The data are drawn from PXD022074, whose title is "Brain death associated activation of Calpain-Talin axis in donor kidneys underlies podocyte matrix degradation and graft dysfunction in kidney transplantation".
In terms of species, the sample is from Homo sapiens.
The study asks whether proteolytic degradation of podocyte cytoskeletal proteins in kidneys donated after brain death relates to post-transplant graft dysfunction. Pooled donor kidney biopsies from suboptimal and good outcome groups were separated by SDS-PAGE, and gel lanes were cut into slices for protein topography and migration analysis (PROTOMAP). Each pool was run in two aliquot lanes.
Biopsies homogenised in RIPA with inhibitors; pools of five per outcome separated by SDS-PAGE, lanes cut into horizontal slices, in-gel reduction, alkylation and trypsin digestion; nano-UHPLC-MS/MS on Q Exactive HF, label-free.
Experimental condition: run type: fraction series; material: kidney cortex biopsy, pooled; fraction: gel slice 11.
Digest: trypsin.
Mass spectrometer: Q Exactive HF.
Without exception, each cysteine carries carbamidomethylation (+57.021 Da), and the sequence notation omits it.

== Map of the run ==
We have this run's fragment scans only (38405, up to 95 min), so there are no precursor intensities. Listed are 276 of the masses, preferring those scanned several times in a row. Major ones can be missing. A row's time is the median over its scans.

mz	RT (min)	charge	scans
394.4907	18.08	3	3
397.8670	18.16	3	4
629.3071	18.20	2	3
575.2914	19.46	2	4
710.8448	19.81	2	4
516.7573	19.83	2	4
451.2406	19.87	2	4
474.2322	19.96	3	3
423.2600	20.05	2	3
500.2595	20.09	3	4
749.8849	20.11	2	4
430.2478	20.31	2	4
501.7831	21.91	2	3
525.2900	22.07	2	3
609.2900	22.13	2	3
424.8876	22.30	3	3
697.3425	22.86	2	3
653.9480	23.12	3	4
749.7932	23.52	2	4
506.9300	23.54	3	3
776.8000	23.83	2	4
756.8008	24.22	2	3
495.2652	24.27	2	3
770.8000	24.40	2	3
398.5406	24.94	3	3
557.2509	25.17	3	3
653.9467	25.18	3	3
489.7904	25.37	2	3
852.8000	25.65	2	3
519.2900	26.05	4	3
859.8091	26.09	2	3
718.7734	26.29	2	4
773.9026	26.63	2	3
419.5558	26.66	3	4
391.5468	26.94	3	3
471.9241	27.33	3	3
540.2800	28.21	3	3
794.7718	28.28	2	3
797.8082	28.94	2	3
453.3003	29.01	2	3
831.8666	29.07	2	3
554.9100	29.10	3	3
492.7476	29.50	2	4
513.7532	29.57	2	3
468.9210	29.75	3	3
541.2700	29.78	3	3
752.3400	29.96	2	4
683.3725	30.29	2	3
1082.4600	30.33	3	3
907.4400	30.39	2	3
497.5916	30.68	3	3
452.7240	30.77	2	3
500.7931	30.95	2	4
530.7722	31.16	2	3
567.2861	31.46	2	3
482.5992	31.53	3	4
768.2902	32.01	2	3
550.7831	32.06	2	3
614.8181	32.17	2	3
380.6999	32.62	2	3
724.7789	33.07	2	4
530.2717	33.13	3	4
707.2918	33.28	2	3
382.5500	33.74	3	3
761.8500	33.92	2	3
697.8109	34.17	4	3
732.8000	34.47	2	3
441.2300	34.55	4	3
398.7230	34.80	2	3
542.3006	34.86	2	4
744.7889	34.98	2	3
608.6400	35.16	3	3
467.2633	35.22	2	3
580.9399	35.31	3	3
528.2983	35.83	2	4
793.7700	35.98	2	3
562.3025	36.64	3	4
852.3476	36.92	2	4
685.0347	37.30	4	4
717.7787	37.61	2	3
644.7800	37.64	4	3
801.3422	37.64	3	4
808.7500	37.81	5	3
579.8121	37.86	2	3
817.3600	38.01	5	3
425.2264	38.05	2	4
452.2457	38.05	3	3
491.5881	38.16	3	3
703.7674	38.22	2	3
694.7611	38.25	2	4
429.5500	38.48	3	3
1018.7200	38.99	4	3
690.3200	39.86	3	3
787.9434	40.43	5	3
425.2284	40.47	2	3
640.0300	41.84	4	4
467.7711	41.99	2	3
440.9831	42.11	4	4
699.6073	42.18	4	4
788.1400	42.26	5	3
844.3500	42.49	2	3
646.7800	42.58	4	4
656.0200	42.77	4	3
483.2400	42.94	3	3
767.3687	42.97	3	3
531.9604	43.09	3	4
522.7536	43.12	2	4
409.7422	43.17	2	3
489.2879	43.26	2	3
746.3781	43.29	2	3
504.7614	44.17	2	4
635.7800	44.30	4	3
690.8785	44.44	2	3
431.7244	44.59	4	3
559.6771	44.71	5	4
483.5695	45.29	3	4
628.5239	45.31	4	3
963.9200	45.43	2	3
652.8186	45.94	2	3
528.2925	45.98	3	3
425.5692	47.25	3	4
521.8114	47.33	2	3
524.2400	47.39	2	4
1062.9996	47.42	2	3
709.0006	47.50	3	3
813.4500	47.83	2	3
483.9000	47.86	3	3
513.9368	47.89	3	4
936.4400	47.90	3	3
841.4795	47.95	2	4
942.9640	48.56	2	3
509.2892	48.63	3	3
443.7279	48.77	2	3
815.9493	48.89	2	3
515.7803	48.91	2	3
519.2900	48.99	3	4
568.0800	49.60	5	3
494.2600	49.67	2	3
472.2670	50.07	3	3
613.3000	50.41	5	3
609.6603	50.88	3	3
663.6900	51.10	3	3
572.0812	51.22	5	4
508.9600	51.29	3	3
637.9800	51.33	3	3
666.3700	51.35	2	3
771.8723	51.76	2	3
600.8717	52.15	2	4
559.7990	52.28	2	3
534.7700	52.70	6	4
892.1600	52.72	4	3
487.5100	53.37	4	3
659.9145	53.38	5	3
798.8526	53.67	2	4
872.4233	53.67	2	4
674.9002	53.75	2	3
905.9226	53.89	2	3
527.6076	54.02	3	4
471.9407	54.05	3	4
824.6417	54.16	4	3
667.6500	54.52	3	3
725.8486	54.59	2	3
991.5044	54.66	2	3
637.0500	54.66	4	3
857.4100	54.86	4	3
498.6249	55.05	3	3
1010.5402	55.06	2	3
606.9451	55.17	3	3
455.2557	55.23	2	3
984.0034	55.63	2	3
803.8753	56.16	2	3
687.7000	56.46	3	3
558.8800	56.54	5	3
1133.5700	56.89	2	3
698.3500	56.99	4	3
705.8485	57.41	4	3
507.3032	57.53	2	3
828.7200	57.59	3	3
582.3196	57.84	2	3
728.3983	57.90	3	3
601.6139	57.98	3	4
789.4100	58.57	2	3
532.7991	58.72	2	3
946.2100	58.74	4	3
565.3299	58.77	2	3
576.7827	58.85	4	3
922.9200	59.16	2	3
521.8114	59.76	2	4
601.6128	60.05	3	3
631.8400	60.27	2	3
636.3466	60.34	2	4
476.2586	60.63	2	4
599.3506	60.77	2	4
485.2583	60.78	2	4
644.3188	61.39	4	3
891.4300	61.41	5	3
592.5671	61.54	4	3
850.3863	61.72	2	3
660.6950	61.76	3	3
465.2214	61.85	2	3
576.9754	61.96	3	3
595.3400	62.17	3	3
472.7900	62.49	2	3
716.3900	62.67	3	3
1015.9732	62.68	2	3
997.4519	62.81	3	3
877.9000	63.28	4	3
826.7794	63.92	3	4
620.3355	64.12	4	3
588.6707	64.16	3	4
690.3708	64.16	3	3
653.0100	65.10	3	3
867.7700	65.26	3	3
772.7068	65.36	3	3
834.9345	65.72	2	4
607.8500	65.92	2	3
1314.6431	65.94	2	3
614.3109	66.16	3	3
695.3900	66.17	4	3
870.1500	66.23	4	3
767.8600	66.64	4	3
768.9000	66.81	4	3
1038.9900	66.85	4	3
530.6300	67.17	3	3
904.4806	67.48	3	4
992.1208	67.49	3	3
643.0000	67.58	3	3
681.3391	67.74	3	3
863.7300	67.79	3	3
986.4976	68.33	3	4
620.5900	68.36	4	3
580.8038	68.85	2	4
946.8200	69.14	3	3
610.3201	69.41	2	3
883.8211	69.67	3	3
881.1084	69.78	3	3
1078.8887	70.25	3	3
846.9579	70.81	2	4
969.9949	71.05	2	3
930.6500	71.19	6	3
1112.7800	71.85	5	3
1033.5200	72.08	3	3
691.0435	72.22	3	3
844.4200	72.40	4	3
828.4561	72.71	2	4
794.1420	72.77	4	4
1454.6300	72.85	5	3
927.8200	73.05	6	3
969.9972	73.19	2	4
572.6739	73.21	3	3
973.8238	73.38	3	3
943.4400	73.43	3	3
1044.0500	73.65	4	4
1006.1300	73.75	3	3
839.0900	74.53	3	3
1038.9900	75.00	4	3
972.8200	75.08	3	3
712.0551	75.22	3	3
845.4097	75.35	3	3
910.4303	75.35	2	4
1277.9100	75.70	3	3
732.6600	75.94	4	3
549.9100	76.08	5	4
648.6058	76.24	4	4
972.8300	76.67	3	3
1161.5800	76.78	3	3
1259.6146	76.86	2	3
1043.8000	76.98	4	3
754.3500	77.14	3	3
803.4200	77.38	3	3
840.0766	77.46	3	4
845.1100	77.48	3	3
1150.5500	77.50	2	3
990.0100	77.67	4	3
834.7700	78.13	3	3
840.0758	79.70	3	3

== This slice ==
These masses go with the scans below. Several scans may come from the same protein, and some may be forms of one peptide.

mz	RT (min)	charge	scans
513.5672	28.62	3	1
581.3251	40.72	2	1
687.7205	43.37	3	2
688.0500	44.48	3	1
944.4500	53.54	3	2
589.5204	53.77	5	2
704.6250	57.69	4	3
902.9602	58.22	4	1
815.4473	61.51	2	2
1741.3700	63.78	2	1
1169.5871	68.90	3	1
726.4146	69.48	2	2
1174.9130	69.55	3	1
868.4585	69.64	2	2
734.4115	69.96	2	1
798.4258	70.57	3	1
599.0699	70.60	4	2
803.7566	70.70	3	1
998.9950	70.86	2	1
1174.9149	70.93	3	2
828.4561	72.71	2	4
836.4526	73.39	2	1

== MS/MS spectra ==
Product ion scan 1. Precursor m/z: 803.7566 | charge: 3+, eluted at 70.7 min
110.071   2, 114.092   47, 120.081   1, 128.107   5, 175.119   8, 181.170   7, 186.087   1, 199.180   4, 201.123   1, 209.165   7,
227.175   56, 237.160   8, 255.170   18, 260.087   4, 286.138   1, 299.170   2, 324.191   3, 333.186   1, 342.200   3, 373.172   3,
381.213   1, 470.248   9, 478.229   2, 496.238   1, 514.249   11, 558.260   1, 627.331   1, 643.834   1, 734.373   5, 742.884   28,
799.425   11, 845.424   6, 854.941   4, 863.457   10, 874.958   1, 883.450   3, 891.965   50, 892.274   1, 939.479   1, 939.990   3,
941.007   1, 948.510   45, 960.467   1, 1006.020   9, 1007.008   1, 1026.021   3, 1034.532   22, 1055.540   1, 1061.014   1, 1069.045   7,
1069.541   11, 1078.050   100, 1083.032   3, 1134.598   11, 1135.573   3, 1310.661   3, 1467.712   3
Candidate sequences:
1. (+42.01)-VLSGDLGQLPTGIRDFVEHSAR: favoured, 80%
2. anything else: outside chance, 20%
From: Phosphoenolpyruvate carboxykinase [GTP], mitochondrial (PCK2, Q16822), if the peptide is right
Identified fragments: Imm-H at 110.071, a_1 at 114.092, Imm-F at 120.081, y_1 at 175.119, GQ internal at 186.087, LS internal at 201.123, a_2 at 227.175, b_2-18 at 237.160, b_2 at 255.170, SGD internal at 260.087, GDL internal at 286.138, LGQ internal at 299.170, b_3-18 at 324.191, y_3 at 333.186, b_3 at 342.200, LSGD internal at 373.172, b_4-18 at 381.213, y_4 at 470.248, b_5-18 at 496.238, b_5 at 514.249, b_6 at 627.331, y_11^2 at 643.834, y_13-17^2 at 734.373, y_13^2 at 742.884, y_14^2 at 799.425, y_7 at 845.424, y_15-17^2 at 854.941, y_15^2 at 863.457, y_16-17^2 at 883.450, y_16^2 at 891.965, y_17-17^2 at 939.990, y_17^2 at 948.510, y_18^2 at 1006.020, y_19-17^2 at 1026.021, y_19^2 at 1034.532, y_20-18^2 at 1069.045, y_20-17^2 at 1069.541, y_20^2 at 1078.050, y_21^2 at 1134.598

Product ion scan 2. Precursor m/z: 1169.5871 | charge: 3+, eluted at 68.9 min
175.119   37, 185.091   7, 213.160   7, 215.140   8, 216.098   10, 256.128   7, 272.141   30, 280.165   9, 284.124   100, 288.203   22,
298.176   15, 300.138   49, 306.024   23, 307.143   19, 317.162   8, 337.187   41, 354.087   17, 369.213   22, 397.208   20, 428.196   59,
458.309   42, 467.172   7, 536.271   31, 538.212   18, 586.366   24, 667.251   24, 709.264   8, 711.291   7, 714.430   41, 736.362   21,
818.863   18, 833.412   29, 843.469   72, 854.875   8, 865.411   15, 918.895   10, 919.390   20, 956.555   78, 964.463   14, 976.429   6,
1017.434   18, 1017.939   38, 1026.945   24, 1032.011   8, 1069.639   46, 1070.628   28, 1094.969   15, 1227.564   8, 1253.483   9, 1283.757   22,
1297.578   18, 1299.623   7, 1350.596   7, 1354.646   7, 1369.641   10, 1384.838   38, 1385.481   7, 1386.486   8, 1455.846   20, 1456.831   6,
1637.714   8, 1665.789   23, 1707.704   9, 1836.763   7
Candidate sequences:
1. (+26.02)-LCQPEGIHICDGTEAENTATLTLLEQQGLIR: probable, 90%
From: Phosphoenolpyruvate carboxykinase [GTP], mitochondrial (PCK2, Q16822)
Identified fragments: y_1 at 175.119, TL internal at 215.140, NT internal at 216.098, a_2 at 272.141, PEG internal at 284.124, y_2 at 288.203, b_2 at 300.138, PEGI internal at 397.208, b_3 at 428.196, y_4 at 458.309, y_5 at 586.366, y_6 at 714.430, b_14^2 at 818.863, y_7 at 843.469, b_16^2 at 918.895, b_16^2 13C at 919.390, y_8 at 956.555, b_18-18^2 at 1017.434, b_18-17^2 at 1017.939, y_9 at 1069.639, y_11 at 1283.757, y_12 at 1384.838, y_13 at 1455.846, b_16 at 1836.763

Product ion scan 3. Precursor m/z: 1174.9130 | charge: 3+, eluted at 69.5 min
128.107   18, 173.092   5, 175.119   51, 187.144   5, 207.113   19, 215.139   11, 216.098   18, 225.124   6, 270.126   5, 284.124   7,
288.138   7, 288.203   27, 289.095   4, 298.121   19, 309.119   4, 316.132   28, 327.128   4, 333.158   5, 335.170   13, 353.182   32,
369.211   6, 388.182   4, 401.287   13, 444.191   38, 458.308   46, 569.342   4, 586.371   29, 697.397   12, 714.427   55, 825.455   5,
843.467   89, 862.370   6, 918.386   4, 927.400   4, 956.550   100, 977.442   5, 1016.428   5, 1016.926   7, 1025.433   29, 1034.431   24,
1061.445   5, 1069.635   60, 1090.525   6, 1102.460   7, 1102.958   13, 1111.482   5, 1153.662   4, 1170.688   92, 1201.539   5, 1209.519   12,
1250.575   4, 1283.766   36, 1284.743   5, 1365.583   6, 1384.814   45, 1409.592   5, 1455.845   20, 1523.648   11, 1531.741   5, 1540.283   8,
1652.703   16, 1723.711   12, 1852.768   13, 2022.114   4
Relative to scan 2, this peptide measures about 15.98 Da heavier. Recurring here: that scan's y_5, y_6, y_7, y_8, y_9, y_11, y_12 and y_13. Shifted by that mass: that scan's b_16 to 1852.768.
Candidate sequences:
1. (+42.01)-LCQPEGIHICDGTEAENTATLTLLEQQGLIR: uncertain, 55%
2. anything else: uncertain, 45%
From: Phosphoenolpyruvate carboxykinase [GTP], mitochondrial (PCK2, Q16822), if the peptide is right
Identified fragments: a_1 at 128.107, TA internal at 173.092, y_1 at 175.119, TL-28 internal at 187.144, TL internal at 215.139, NT internal at 216.098, PEG internal at 284.124, a_2 at 288.138, y_2 at 288.203, CQ internal at 289.095, b_2-18 at 298.121, b_2 at 316.132, NTAT internal at 388.182, y_3 at 401.287, b_3 at 444.191, y_4 at 458.308, y_5-17 at 569.342, y_5 at 586.371, y_6-17 at 697.397, y_6 at 714.427, y_7-18 at 825.455, y_7 at 843.467, b_15^2 at 862.370, b_16-17^2 at 918.386, y_8 at 956.550, b_8 at 977.442, b_18-18^2 at 1025.433, b_18^2 at 1034.431, b_19-17^2 at 1061.445, y_9 at 1069.635, b_9 at 1090.525, b_20-18^2 at 1111.482, y_10-17 at 1153.662, y_10 at 1170.688, b_10 at 1250.575, y_11 at 1283.766, b_11 at 1365.583, y_12 at 1384.814, y_13 at 1455.845, b_13 at 1523.648, y_28-17^2 at 1531.741, y_28^2 at 1540.283, b_14 at 1652.703, b_15 at 1723.711, b_16 at 1852.768

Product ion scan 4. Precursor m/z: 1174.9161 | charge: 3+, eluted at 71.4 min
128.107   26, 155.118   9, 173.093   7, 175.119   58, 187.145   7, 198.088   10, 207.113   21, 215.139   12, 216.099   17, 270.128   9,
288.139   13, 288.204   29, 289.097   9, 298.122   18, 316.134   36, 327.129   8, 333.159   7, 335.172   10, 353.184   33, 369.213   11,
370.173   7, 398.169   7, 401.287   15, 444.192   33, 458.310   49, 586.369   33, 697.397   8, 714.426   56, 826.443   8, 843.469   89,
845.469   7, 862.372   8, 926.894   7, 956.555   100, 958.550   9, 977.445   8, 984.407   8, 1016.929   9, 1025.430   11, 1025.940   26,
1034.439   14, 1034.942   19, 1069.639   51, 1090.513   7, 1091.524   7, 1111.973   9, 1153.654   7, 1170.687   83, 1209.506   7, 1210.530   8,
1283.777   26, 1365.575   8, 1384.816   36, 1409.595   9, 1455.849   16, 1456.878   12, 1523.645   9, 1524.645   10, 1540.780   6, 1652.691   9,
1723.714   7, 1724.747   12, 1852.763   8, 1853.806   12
Relative to scan 2, this peptide measures about 15.99 Da heavier. Recurring here: that scan's y_5, y_6, y_7, y_8, y_9, y_11, y_12 and y_13. Shifted by that mass, divided by the ion's charge: that scan's b_2 to 316.134, b_3 to 444.192, b_16 to 1852.763, b_16^2 to 926.894.
Candidate sequences:
1. (+42.01)-LCQPEGIHICDGTEAENTATLTLLEQQGLIR: favoured, 75%
2. anything else: outside chance, 25%
From: Phosphoenolpyruvate carboxykinase [GTP], mitochondrial (PCK2, Q16822), if the peptide is right
Identified fragments: a_1 at 128.107, TA internal at 173.093, y_1 at 175.119, TL-28 internal at 187.145, NT-18 internal at 198.088, TL internal at 215.139, NT internal at 216.099, a_2 at 288.139, y_2 at 288.204, CQ internal at 289.097, b_2-18 at 298.122, b_2 at 316.134, y_3 at 401.287, b_3 at 444.192, y_4 at 458.310, y_5 at 586.369, y_6-17 at 697.397, y_6 at 714.426, y_7-17 at 826.443, y_7 at 843.469, b_15^2 at 862.372, b_16^2 at 926.894, y_8 at 956.555, b_8 at 977.445, b_18-18^2 at 1025.430, b_18-17^2 at 1025.940, b_18^2 at 1034.439, b_18^2 13C at 1034.942, y_9 at 1069.639, b_20-17^2 at 1111.973, y_10-17 at 1153.654, y_10 at 1170.687, y_11 at 1283.777, b_11 at 1365.575, y_12 at 1384.816, y_13 at 1455.849, b_13 at 1523.645, b_13 13C at 1524.645, b_14 at 1652.691, b_16 at 1852.763

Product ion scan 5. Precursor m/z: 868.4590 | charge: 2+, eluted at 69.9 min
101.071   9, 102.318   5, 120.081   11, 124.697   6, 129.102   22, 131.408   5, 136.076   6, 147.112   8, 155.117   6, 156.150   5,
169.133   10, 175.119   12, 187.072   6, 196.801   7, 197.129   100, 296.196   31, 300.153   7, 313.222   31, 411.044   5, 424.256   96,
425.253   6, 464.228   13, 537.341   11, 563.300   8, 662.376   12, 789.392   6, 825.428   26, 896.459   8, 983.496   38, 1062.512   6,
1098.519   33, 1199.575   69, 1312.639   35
Candidate sequences:
1. (+26.02)-IGVQLTDSAYVVASMR: probable, 85%
2. anything else: outside chance, 15%
From: Phosphoenolpyruvate carboxykinase [GTP], mitochondrial (PCK2, Q16822)
Identified fragments: Imm-Q at 101.071, Imm-Y at 136.076, a_2 at 169.133, y_1 at 175.119, b_2 at 197.129, b_3 at 296.196, b_4 at 424.256, y_4 at 464.228, b_5 at 537.341, y_5 at 563.300, y_6 at 662.376, y_7 at 825.428, y_8 at 896.459, y_9 at 983.496, y_10 at 1098.519, y_11 at 1199.575, y_12 at 1312.639

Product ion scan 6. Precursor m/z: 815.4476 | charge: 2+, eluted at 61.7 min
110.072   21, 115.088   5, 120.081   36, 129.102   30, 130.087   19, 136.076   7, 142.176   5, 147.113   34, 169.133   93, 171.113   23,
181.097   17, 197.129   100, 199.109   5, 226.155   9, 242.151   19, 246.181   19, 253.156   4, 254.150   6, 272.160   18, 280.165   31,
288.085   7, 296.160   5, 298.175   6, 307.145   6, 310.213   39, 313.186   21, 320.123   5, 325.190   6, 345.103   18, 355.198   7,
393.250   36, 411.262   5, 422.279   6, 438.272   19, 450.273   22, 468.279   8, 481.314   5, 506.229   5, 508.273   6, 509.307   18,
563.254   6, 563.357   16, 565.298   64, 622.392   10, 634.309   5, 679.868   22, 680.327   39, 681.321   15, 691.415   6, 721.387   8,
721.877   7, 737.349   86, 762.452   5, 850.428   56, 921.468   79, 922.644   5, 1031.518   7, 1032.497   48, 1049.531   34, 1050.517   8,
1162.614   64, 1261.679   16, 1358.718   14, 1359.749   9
Candidate sequences:
1. LGTPVLQALGDGDFVK: secure, 99%
From: Phosphoenolpyruvate carboxykinase [GTP], mitochondrial (PCK2, Q16822)
Identified fragments: Imm-F at 120.081, y_1-18 at 129.102, y_1-17 at 130.087, y_1 at 147.113, PV-28 internal at 169.133, b_2 at 171.113, TP-18 internal at 181.097, PV internal at 197.129, TP internal at 199.109, LQ internal at 242.151, y_2 at 246.181, b_3-18 at 254.150, b_3 at 272.160, TPV-18 internal at 280.165, DGD internal at 288.085, TPV internal at 298.175, PVL internal at 310.213, LQA internal at 313.186, GDF internal at 320.123, GDGD internal at 345.103, GTPV internal at 355.198, y_3 at 393.250, TPVL internal at 411.262, PVLQ internal at 438.272, b_5-18 at 450.273, b_5 at 468.279, y_4 at 508.273, PVLQA internal at 509.307, b_6-18 at 563.357, y_5 at 565.298, PVLQAL internal at 622.392, y_13^2 at 679.868, y_6 at 680.327, b_7-18 at 691.415, y_14-18^2 at 721.387, y_14-17^2 at 721.877, y_7 at 737.349, b_8-18 at 762.452, y_8 at 850.428, y_9 at 921.468, y_10-18 at 1031.518, y_10-17 at 1032.497, y_10 at 1049.531, y_11 at 1162.614, y_12 at 1261.679, y_13 at 1358.718

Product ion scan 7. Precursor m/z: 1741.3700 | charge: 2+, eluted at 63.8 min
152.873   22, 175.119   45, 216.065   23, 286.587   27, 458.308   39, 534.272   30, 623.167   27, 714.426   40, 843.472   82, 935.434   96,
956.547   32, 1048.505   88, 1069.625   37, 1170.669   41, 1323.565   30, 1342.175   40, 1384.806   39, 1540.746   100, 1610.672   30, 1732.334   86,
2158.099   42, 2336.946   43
Candidate sequences:
1. LCQPEGIHICDGTEAENTATLTLLEQQGLIR at M+1: probable, 90%
From: Phosphoenolpyruvate carboxykinase [GTP], mitochondrial (PCK2, Q16822)
Identified fragments: y_1 at 175.119, y_4 at 458.308, y_6 at 714.426, y_7 at 843.472, b_8 at 935.434, y_8 at 956.547, b_9 at 1048.505, y_9 at 1069.625, y_10 at 1170.669, b_11 at 1323.565, y_24^2 at 1342.175, y_12 at 1384.806, b_28^2 at 1540.746, b_14 at 1610.672, parent-17^2 at 1732.334, y_20 at 2158.099

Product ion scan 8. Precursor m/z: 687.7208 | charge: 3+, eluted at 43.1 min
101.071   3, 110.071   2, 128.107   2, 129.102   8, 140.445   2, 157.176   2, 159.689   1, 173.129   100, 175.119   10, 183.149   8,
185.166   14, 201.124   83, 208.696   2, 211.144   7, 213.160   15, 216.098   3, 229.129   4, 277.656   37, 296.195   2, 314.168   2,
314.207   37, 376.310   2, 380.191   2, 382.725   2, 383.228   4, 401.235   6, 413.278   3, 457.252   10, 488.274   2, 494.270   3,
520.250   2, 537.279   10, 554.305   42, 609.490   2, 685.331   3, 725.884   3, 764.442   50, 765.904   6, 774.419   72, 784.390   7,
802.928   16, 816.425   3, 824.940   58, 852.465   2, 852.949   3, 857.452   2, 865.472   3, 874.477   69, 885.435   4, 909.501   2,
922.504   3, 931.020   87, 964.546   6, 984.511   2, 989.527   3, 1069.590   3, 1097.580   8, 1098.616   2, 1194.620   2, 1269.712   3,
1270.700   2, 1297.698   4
Candidate sequences:
1. TVIVTPSQRDTVPLPPGGAR: secure, 99%
From: Phosphoenolpyruvate carboxykinase [GTP], mitochondrial (PCK2, Q16822)
Identified fragments: Imm-Q at 101.071, a_2 at 173.129, y_1 at 175.119, PL-28 internal at 183.149, VI-28 internal at 185.166, b_2 at 201.124, PL internal at 211.144, VI internal at 213.160, SQ internal at 216.098, y_5^2 at 229.129, y_6^2 at 277.656, b_3-18 at 296.195, b_3 at 314.207, PPGGA internal at 380.191, y_8^2 at 382.725, b_4 at 413.278, y_5 at 457.252, y_6-17 at 537.279, y_6 at 554.305, PSQRDT internal at 685.331, y_14^2 at 725.884, y_8 at 764.442, y_15-17^2 at 765.904, y_15^2 at 774.419, y_16-17^2 at 816.425, y_16^2 at 824.940, y_17-18^2 at 865.472, y_17^2 at 874.477, y_18-17^2 at 922.504, y_18^2 at 931.020

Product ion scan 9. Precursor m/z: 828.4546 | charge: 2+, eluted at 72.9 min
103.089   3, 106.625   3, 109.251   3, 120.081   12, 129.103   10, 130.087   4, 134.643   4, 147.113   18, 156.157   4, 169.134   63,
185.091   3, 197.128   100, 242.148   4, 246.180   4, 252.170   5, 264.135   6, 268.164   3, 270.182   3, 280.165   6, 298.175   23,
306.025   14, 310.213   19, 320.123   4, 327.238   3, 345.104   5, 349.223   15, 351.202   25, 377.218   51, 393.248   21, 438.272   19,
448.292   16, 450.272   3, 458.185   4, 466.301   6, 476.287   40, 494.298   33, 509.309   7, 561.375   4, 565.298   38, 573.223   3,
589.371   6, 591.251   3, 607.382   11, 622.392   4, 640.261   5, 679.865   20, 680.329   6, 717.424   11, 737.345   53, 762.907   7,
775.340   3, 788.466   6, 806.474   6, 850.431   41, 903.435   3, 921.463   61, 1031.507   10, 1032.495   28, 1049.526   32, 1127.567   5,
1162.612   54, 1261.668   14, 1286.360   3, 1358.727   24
Compared with scan 6, this peptide measures about 26.01 Da heavier. Shared peaks include that scan's y_7, y_8, y_9, y_10, y_11, y_12, y_13 and y_13^2. Moved by the same mass: scan 6's b_2 to 197.128, b_3 to 298.175, b_5 to 494.298.
Candidate sequences:
1. (+26.02)-LGTPVLQALGDGDFVK: favoured, 70%
2. anything else: outside chance, 30%
From: Phosphoenolpyruvate carboxykinase [GTP], mitochondrial (PCK2, Q16822), if the peptide is right
Identified fragments: Imm-F at 120.081, y_1-18 at 129.103, y_1-17 at 130.087, y_1 at 147.113, a_2 at 169.134, b_2 at 197.128, LQ internal at 242.148, y_2 at 246.180, a_3 at 270.182, b_3-18 at 280.165, b_3 at 298.175, PVL internal at 310.213, GDF internal at 320.123, GDGD internal at 345.104, b_4-18 at 377.218, y_3 at 393.248, PVLQ internal at 438.272, a_5 at 466.301, b_5-18 at 476.287, b_5 at 494.298, PVLQA internal at 509.309, y_5 at 565.298, b_6-18 at 589.371, b_6 at 607.382, PVLQAL internal at 622.392, y_13^2 at 679.865, y_6 at 680.329, b_7-18 at 717.424, y_7 at 737.345, b_8-18 at 788.466, b_8 at 806.474, y_8 at 850.431, y_9 at 921.463, y_10-18 at 1031.507, y_10-17 at 1032.495, y_10 at 1049.526, y_11 at 1162.612, y_12 at 1261.668, y_13 at 1358.727

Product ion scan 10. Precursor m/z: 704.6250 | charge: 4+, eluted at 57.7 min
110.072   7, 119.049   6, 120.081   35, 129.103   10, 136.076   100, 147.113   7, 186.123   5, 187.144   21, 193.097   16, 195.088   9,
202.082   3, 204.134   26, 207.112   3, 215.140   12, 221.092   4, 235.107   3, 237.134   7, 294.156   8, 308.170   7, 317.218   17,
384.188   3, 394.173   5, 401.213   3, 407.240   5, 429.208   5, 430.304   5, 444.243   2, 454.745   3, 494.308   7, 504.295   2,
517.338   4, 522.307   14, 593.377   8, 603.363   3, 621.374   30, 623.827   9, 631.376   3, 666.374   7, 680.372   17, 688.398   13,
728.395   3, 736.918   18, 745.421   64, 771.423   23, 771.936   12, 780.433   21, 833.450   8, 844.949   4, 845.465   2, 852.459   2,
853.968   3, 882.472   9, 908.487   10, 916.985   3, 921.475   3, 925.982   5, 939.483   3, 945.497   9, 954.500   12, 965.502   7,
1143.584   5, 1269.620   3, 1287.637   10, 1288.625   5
Candidate sequences:
1. TLIGHVPDQREIISFGSGYGGNSLLGK: secure, 99%
From: Phosphoenolpyruvate carboxykinase [GTP], mitochondrial (PCK2, Q16822)
Identified fragments: Imm-H at 110.072, Imm-F at 120.081, y_1-18 at 129.103, Imm-Y at 136.076, y_1 at 147.113, y_2-18 at 186.123, a_2 at 187.144, GY-28 internal at 193.097, GH internal at 195.088, NS internal at 202.082, y_2 at 204.134, SF-28 internal at 207.112, b_2 at 215.140, GY internal at 221.092, SF internal at 235.107, HV internal at 237.134, GHV internal at 294.156, IGH internal at 308.170, y_3 at 317.218, IGHV internal at 407.240, y_4 at 430.304, y_9^2 at 454.745, a_5 at 494.308, b_5-18 at 504.295, y_5 at 517.338, b_5 at 522.307, a_6 at 593.377, b_6-18 at 603.363, b_6 at 621.374, b_11^2 at 623.827, y_6 at 631.376, b_12^2 at 680.372, y_7 at 688.398, y_8-17 at 728.395, b_13^2 at 736.918, y_8 at 745.421, b_14-18^2 at 771.423, b_14^2 at 780.433, b_8 at 833.450, b_15-18^2 at 844.949, b_15-17^2 at 845.465, b_15^2 at 853.968, b_16^2 at 882.472, y_9 at 908.487, b_17-18^2 at 916.985, b_17^2 at 925.982, b_18-18^2 at 945.497, b_18^2 at 954.500, y_10 at 965.502

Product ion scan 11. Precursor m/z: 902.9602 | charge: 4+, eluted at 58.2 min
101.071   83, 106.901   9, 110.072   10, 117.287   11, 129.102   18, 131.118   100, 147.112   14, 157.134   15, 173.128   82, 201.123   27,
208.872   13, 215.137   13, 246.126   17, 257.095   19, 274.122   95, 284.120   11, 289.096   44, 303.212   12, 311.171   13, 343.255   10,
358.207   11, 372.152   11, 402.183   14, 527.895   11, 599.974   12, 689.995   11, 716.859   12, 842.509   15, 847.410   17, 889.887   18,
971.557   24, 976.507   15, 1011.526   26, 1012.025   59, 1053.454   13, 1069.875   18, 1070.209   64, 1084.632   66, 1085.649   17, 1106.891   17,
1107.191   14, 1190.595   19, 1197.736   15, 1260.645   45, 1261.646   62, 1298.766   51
Candidate sequences:
1. LCQPEGIHICDGTEAENTATLTLLEQQGLIRK: probable, 90%
From: Phosphoenolpyruvate carboxykinase [GTP], mitochondrial (PCK2, Q16822)
Identified fragments: Imm-Q at 101.071, Imm-H at 110.072, y_1-18 at 129.102, y_1 at 147.112, a_2 at 246.126, b_2 at 274.122, PEG internal at 284.120, y_2 at 303.212, b_3 at 402.183, y_7 at 842.509, y_8 at 971.557, y_29^3 at 1069.875, y_29^3 13C at 1070.209, y_9 at 1084.632, y_10 at 1197.736, y_11 at 1298.766

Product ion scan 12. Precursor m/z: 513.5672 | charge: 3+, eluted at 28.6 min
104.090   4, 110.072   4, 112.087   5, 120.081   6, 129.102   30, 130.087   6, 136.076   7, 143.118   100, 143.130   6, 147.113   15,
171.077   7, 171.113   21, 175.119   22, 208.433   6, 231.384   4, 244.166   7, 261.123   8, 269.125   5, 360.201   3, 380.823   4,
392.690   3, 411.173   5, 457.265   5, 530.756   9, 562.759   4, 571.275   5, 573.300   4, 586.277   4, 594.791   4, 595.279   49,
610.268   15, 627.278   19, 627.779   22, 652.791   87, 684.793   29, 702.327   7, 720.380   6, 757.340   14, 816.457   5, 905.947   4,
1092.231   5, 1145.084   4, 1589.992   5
Candidate sequences:
1. AVDERFPGCM(+15.99)QGR: secure, 99%
From: Phosphoenolpyruvate carboxykinase [GTP], mitochondrial (PCK2, Q16822)
Identified fragments: Imm-R-17 at 112.087, Imm-F at 120.081, a_2 at 143.118, b_2 at 171.113, y_1 at 175.119, y_3 at 360.201, y_7^2 at 411.173, y_9-64^2 at 530.756, y_9^2 at 562.759, y_10-64^2 at 595.279, y_10^2 at 627.278, y_10^2 13C at 627.779, y_11-64^2 at 652.791, y_11^2 at 684.793, y_7-64 at 757.340

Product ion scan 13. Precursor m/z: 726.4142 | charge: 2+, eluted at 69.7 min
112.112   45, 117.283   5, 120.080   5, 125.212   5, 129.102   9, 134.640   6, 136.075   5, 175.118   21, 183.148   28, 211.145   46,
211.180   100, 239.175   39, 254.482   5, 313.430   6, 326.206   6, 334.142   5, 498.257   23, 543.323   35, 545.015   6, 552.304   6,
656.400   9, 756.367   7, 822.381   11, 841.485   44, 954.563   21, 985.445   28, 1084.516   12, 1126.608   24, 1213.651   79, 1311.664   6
Candidate sequences:
1. (+26.02)-VLSGDLGQLPTGIR: favoured, 75%
2. anything else: outside chance, 25%
From: Phosphoenolpyruvate carboxykinase [GTP], mitochondrial (PCK2, Q16822), if the peptide is right
Identified fragments: y_1 at 175.118, LP-28 internal at 183.148, LP internal at 211.145, a_2 at 211.180, b_2 at 239.175, b_3 at 326.206, b_5 at 498.257, y_5 at 543.323, y_6 at 656.400, y_8 at 841.485, y_9 at 954.563, y_11 at 1126.608, y_12 at 1213.651

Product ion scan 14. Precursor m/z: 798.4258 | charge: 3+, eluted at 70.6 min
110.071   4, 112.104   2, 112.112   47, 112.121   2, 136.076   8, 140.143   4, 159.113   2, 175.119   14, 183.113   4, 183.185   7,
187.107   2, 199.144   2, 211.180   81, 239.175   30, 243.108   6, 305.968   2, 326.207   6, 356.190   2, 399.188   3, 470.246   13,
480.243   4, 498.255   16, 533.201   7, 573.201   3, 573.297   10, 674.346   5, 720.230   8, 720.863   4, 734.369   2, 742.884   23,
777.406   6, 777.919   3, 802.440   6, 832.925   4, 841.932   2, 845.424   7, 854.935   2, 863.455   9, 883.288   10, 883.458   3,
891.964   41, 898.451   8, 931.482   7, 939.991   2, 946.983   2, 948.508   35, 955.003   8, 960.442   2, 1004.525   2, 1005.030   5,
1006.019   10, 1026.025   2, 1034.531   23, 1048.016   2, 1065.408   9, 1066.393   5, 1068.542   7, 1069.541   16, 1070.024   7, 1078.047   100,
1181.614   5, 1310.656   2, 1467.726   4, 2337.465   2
Candidate sequences:
1. (+26.02)-VLSGDLGQLPTGIRDFVEHSAR: favoured, 80%
2. anything else: outside chance, 20%
From: Phosphoenolpyruvate carboxykinase [GTP], mitochondrial (PCK2, Q16822), if the peptide is right
Identified fragments: Imm-H at 110.071, y_1 at 175.119, a_2 at 211.180, b_2 at 239.175, b_3 at 326.207, y_4 at 470.246, b_5-18 at 480.243, b_5 at 498.255, y_13-17^2 at 734.369, y_13^2 at 742.884, y_7 at 845.424, y_15-17^2 at 854.935, y_15^2 at 863.455, y_16-17^2 at 883.458, y_16^2 at 891.964, y_17-17^2 at 939.991, y_17^2 at 948.508, y_18^2 at 1006.019, y_19-17^2 at 1026.025, y_19^2 at 1034.531, y_20-17^2 at 1069.541, y_20^2 at 1078.047, y_13-17 at 1467.726

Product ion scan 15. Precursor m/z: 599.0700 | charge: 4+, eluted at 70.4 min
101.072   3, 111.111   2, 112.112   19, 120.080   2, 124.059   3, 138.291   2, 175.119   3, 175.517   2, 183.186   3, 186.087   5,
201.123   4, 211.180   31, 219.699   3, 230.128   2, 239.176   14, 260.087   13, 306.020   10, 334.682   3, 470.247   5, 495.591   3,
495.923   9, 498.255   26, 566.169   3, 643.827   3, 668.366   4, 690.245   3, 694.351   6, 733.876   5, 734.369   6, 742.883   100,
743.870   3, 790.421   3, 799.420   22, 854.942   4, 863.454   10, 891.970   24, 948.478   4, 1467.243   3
Candidate sequences:
1. (+26.02)-VLSGDLGQLPTGIRDFVEHSAR: uncertain, 40%
2. anything else: uncertain, 60%
From: Phosphoenolpyruvate carboxykinase [GTP], mitochondrial (PCK2, Q16822), if the peptide is right
Identified fragments: Imm-Q at 101.072, Imm-F at 120.080, y_1 at 175.119, GQ internal at 186.087, LS internal at 201.123, a_2 at 211.180, b_2 at 239.176, SGD internal at 260.087, y_4 at 470.247, y_13^3 at 495.591, b_5 at 498.255, y_11^2 at 643.827, b_7 at 668.366, y_12^2 at 694.351, y_13-18^2 at 733.876, y_13-17^2 at 734.369, y_13^2 at 742.883, y_14-18^2 at 790.421, y_14^2 at 799.420, y_15-17^2 at 854.942, y_15^2 at 863.454, y_16^2 at 891.970

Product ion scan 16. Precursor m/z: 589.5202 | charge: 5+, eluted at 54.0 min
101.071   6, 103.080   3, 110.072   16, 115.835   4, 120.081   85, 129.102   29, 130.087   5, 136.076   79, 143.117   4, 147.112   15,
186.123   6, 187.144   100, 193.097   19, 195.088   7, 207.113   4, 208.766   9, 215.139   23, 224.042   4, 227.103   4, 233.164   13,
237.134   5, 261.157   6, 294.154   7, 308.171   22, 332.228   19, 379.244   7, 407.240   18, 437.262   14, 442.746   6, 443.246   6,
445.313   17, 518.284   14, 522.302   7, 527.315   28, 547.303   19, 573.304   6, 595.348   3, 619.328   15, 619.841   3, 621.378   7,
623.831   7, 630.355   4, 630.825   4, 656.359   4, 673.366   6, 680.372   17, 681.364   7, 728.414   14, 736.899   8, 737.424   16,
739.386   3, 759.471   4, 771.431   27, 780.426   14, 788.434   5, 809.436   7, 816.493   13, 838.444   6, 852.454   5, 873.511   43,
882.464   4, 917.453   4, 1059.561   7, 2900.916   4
Relative to scan 10, the neutral mass is about 128.09 Da heavier. The peaks in common include that scan's b_2, b_5, b_6, b_11^2, b_12^2, b_14^2 and y_1. Shifted by that mass: that scan's y_2 to 332.228 (y_3 here), y_3 to 445.313 (y_4 here), y_6 to 759.471 (y_7 here), y_7 to 816.493 (y_8 here), y_8 to 873.511 (y_9 here).
Candidate sequences:
1. TLIGHVPDQREIISFGSGYGGNSLLGKK: secure, 99%
From: Phosphoenolpyruvate carboxykinase [GTP], mitochondrial (PCK2, Q16822)
Identified fragments: Imm-Q at 101.071, Imm-H at 110.072, Imm-F at 120.081, y_1-18 at 129.102, y_1-17 at 130.087, Imm-Y at 136.076, y_1 at 147.112, GK internal at 186.123, a_2 at 187.144, GH internal at 195.088, b_2 at 215.139, HV internal at 237.134, GHV internal at 294.154, IGH internal at 308.171, y_3 at 332.228, IGHV internal at 407.240, y_9^2 at 437.262, EIIS internal at 443.246, y_4 at 445.313, b_5 at 522.302, y_11^2 at 547.303, y_13^2 at 619.328, b_6 at 621.378, b_11^2 at 623.831, b_12^2 at 680.372, y_7 at 759.471, b_14-18^2 at 771.431, b_14^2 at 780.426, y_8 at 816.493, y_9 at 873.511

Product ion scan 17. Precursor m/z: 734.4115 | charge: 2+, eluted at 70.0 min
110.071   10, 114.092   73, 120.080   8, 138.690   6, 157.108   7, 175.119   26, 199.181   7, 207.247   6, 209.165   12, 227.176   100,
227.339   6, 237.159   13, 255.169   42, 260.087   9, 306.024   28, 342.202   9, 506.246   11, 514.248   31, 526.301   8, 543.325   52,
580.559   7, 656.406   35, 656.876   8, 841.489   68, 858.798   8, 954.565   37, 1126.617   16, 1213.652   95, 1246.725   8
Candidate sequences:
1. (+42.01)-VLSGDLGQLPTGIR: favoured, 80%
2. anything else: outside chance, 20%
From: Phosphoenolpyruvate carboxykinase [GTP], mitochondrial (PCK2, Q16822), if the peptide is right
Identified fragments: a_1 at 114.092, y_1-18 at 157.108, y_1 at 175.119, a_2 at 227.176, b_2-18 at 237.159, b_2 at 255.169, SGD internal at 260.087, b_3 at 342.202, b_5 at 514.248, y_5-17 at 526.301, y_5 at 543.325, y_6 at 656.406, y_8 at 841.489, y_9 at 954.565, y_11 at 1126.617, y_12 at 1213.652

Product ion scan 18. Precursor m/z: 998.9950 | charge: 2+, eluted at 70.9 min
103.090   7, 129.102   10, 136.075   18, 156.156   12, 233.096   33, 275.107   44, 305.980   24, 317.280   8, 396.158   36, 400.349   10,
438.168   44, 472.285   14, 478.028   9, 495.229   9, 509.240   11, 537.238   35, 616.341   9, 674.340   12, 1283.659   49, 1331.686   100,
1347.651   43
Candidate sequences:
1. (+42.01)-TMYVLPFSM(+15.99)GPVGSPLSR: outside chance, 35%
2. anything else: favoured, 65%
From: Phosphoenolpyruvate carboxykinase [GTP], mitochondrial (PCK2, Q16822), if the peptide is right
Identified fragments: Imm-Y at 136.075, b_2 at 275.107, b_3 at 438.168, y_4 at 472.285, a_4 at 509.240, b_4 at 537.238, y_6 at 616.341, y_13^2 at 674.340

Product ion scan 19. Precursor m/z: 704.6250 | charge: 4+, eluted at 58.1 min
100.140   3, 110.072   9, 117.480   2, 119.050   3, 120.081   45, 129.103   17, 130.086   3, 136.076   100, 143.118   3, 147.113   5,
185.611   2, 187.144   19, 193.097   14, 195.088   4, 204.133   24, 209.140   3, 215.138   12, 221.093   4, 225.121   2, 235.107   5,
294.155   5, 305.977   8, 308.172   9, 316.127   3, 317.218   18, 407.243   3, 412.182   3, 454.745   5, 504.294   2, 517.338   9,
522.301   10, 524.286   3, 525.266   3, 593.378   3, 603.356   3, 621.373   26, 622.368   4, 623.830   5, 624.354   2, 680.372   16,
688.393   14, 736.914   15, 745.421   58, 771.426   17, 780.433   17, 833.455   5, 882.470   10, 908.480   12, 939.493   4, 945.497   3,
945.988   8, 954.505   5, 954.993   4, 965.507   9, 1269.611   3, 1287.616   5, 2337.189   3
The same precursor as scan 10 and at about the same time. The peaks in common include that scan's y_2, y_3, y_5, y_7, y_8, y_9, y_9^2 and y_10.
Candidate sequences:
1. TLIGHVPDQREIISFGSGYGGNSLLGK: secure, 99%
From: Phosphoenolpyruvate carboxykinase [GTP], mitochondrial (PCK2, Q16822)
Identified fragments: Imm-H at 110.072, Imm-F at 120.081, y_1-18 at 129.103, y_1-17 at 130.086, Imm-Y at 136.076, y_1 at 147.113, a_2 at 187.144, GY-28 internal at 193.097, GH internal at 195.088, y_2 at 204.133, b_2 at 215.138, GY internal at 221.093, SF internal at 235.107, GHV internal at 294.155, IGH internal at 308.172, GGNS internal at 316.127, y_3 at 317.218, IGHV internal at 407.243, y_9^2 at 454.745, b_5-18 at 504.294, y_5 at 517.338, b_5 at 522.301, a_6 at 593.378, b_6-18 at 603.356, b_6 at 621.373, b_11^2 at 623.830, b_12^2 at 680.372, y_7 at 688.393, b_13^2 at 736.914, y_8 at 745.421, b_14-18^2 at 771.426, b_14^2 at 780.433, b_8 at 833.455, b_16^2 at 882.470, y_9 at 908.480, b_18-18^2 at 945.497, b_18-17^2 at 945.988, b_18^2 at 954.505, y_10 at 965.507

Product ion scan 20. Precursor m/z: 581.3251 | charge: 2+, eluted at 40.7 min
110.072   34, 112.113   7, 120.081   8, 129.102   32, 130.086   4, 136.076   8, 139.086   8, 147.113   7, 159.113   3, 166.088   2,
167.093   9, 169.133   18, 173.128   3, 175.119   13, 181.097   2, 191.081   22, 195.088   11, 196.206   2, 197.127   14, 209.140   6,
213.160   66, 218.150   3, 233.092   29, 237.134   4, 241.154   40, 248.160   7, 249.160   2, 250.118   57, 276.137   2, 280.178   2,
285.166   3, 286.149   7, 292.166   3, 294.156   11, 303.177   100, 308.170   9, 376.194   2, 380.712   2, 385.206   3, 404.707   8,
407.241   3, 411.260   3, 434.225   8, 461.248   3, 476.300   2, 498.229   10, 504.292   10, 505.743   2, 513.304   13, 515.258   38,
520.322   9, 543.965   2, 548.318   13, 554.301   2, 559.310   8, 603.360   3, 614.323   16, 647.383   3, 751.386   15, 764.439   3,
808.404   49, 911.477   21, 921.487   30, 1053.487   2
Candidate sequences:
1. (+26.02)-TLIGHVPDQR: probable, 85%
2. anything else: outside chance, 15%
From: Phosphoenolpyruvate carboxykinase [GTP], mitochondrial (PCK2, Q16822)
Identified fragments: Imm-H at 110.072, GH-28 internal at 167.093, VP-28 internal at 169.133, y_1 at 175.119, GH internal at 195.088, VP internal at 197.127, HV-28 internal at 209.140, a_2 at 213.160, HV internal at 237.134, b_2 at 241.154, y_2-18 at 285.166, y_2-17 at 286.149, GHV internal at 294.156, y_2 at 303.177, IGH internal at 308.170, y_6^2 at 376.194, y_7^2 at 404.707, IGHV internal at 407.241, b_4 at 411.260, y_8^2 at 461.248, y_4-17 at 498.229, y_4 at 515.258, a_5 at 520.322, b_5 at 548.318, y_5 at 614.323, b_6 at 647.383, y_6 at 751.386, y_7 at 808.404, y_8 at 921.487

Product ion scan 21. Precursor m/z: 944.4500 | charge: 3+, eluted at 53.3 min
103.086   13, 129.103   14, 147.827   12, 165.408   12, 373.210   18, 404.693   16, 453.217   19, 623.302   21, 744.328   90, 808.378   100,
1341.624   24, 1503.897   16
Candidate sequences:
1. (+26.02)-CLHSVGQPLTGQGEPVSQWPCNPEK: outside chance, 35%
2. anything else: favoured, 65%
From: Phosphoenolpyruvate carboxykinase [GTP], mitochondrial (PCK2, Q16822), if the peptide is right
Identified fragments: y_1-18 at 129.103, y_3 at 373.210, b_7^2 at 404.693, b_8^2 at 453.217, b_5 at 623.302, y_6 at 744.328, b_7 at 808.378, y_11 at 1341.624

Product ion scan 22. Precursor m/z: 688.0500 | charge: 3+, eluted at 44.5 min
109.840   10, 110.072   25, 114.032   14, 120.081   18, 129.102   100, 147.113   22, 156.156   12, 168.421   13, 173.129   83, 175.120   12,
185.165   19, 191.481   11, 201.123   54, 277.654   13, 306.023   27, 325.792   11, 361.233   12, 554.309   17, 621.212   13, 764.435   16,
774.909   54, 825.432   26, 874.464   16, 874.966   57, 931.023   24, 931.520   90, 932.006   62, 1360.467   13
Compared with scan 8, this peptide measures about 0.99 Da heavier. The peaks in common include scan 8's b_2, y_1, y_6, y_6^2 and y_8. Shifted by that mass, divided by the ion's charge: that scan's y_15^2 to 774.909, y_16^2 to 825.432, y_17^2 to 874.966, y_18^2 to 931.520.
Candidate sequences:
1. TVIVTPSQ(+0.98)RDTVPLPPGGAR: favoured, 80%
2. anything else: outside chance, 20%
From: Phosphoenolpyruvate carboxykinase [GTP], mitochondrial (PCK2, Q16822), if the peptide is right
Identified fragments: a_2 at 173.129, y_1 at 175.120, b_2 at 201.123, y_6^2 at 277.654, y_6 at 554.309, y_8 at 764.435, y_15^2 at 774.909, y_16^2 at 825.432, y_17^2 at 874.966, y_18^2 at 931.520

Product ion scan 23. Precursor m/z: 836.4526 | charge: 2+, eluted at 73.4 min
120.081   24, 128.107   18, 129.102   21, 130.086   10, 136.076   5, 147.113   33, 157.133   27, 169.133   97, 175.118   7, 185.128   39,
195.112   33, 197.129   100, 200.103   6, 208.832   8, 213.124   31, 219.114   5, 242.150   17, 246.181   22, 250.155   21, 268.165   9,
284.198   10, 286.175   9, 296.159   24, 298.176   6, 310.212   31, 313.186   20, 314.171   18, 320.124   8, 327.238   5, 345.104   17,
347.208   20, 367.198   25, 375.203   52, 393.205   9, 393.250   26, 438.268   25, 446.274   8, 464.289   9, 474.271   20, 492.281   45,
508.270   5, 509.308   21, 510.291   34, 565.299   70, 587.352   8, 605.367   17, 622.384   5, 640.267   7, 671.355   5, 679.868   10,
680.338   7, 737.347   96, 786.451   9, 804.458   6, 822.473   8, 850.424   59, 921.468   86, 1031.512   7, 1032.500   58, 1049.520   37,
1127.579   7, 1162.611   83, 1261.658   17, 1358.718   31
Candidate sequences:
1. (+42.01)-LGTPVLQALGDGDFVK: outside chance, 30%
2. anything else: favoured, 70%
From: Phosphoenolpyruvate carboxykinase [GTP], mitochondrial (PCK2, Q16822), if the peptide is right
Identified fragments: Imm-F at 120.081, a_1 at 128.107, y_1-18 at 129.102, y_1-17 at 130.086, y_1 at 147.113, PV-28 internal at 169.133, a_2 at 185.128, b_2-18 at 195.112, PV internal at 197.129, QA internal at 200.103, b_2 at 213.124, LQ internal at 242.150, y_2 at 246.181, a_3 at 286.175, b_3-18 at 296.159, TPV internal at 298.176, PVL internal at 310.212, LQA internal at 313.186, b_3 at 314.171, GDF internal at 320.124, GDGD internal at 345.104, y_3 at 393.250, PVLQ internal at 438.268, b_5-18 at 492.281, y_4 at 508.270, PVLQA internal at 509.308, b_5 at 510.291, y_5 at 565.299, b_6-18 at 605.367, y_13-17^2 at 671.355, y_13^2 at 679.868, y_7 at 737.347, b_8-18 at 804.458, b_8 at 822.473, y_8 at 850.424, y_9 at 921.468, y_10-18 at 1031.512, y_10-17 at 1032.500, y_10 at 1049.520, y_11 at 1162.611, y_13 at 1358.718

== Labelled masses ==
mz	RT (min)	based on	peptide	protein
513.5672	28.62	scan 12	AVDERFPGCM(+15.99)QGR	PCK2
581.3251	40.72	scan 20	(+26.02)-TLIGHVPDQR	PCK2
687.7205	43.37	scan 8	TVIVTPSQRDTVPLPPGGAR	PCK2
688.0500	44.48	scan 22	TVIVTPSQ(+0.98)RDTVPLPPGGAR (uncertain)	PCK2, if the peptide is right
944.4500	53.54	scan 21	(+26.02)-CLHSVGQPLTGQGEPVSQWPCNPEK (only a guess)	PCK2, if the peptide is right
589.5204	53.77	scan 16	TLIGHVPDQREIISFGSGYGGNSLLGKK	PCK2
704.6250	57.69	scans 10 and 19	TLIGHVPDQREIISFGSGYGGNSLLGK	PCK2
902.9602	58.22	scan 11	LCQPEGIHICDGTEAENTATLTLLEQQGLIRK	PCK2
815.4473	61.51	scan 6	LGTPVLQALGDGDFVK	PCK2
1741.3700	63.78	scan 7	LCQPEGIHICDGTEAENTATLTLLEQQGLIR at M+1	PCK2
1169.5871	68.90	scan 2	(+26.02)-LCQPEGIHICDGTEAENTATLTLLEQQGLIR	PCK2
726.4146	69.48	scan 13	(+26.02)-VLSGDLGQLPTGIR (uncertain)	PCK2, if the peptide is right
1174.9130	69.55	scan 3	(+42.01)-LCQPEGIHICDGTEAENTATLTLLEQQGLIR (uncertain)	PCK2, if the peptide is right
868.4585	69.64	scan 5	(+26.02)-IGVQLTDSAYVVASMR	PCK2
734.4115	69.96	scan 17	(+42.01)-VLSGDLGQLPTGIR (uncertain)	PCK2, if the peptide is right
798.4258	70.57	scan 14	(+26.02)-VLSGDLGQLPTGIRDFVEHSAR (uncertain)	PCK2, if the peptide is right
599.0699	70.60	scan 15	(+26.02)-VLSGDLGQLPTGIRDFVEHSAR (only a guess)	PCK2, if the peptide is right
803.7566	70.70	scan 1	(+42.01)-VLSGDLGQLPTGIRDFVEHSAR (uncertain)	PCK2, if the peptide is right
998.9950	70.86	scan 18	(+42.01)-TMYVLPFSM(+15.99)GPVGSPLSR (only a guess)	PCK2, if the peptide is right
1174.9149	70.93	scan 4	(+42.01)-LCQPEGIHICDGTEAENTATLTLLEQQGLIR (uncertain)	PCK2, if the peptide is right
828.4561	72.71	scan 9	(+26.02)-LGTPVLQALGDGDFVK (uncertain)	PCK2, if the peptide is right
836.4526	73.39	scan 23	(+42.01)-LGTPVLQALGDGDFVK (only a guess)	PCK2, if the peptide is right

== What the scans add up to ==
- Scans 2, 5, 6, 7, 8, 10, 11, 12, 16, 19 and 20: 9 peptides of Phosphoenolpyruvate carboxykinase [GTP], mitochondrial (PCK2, Q16822). These scans cover residues 54-85, 109-128, 143-155, 174-189, 194-209 and 235-262 of its 640 residues. Scans 1, 3, 4, 9, 13, 14, 15, 17, 18, 21, 22 and 23 may belong here too.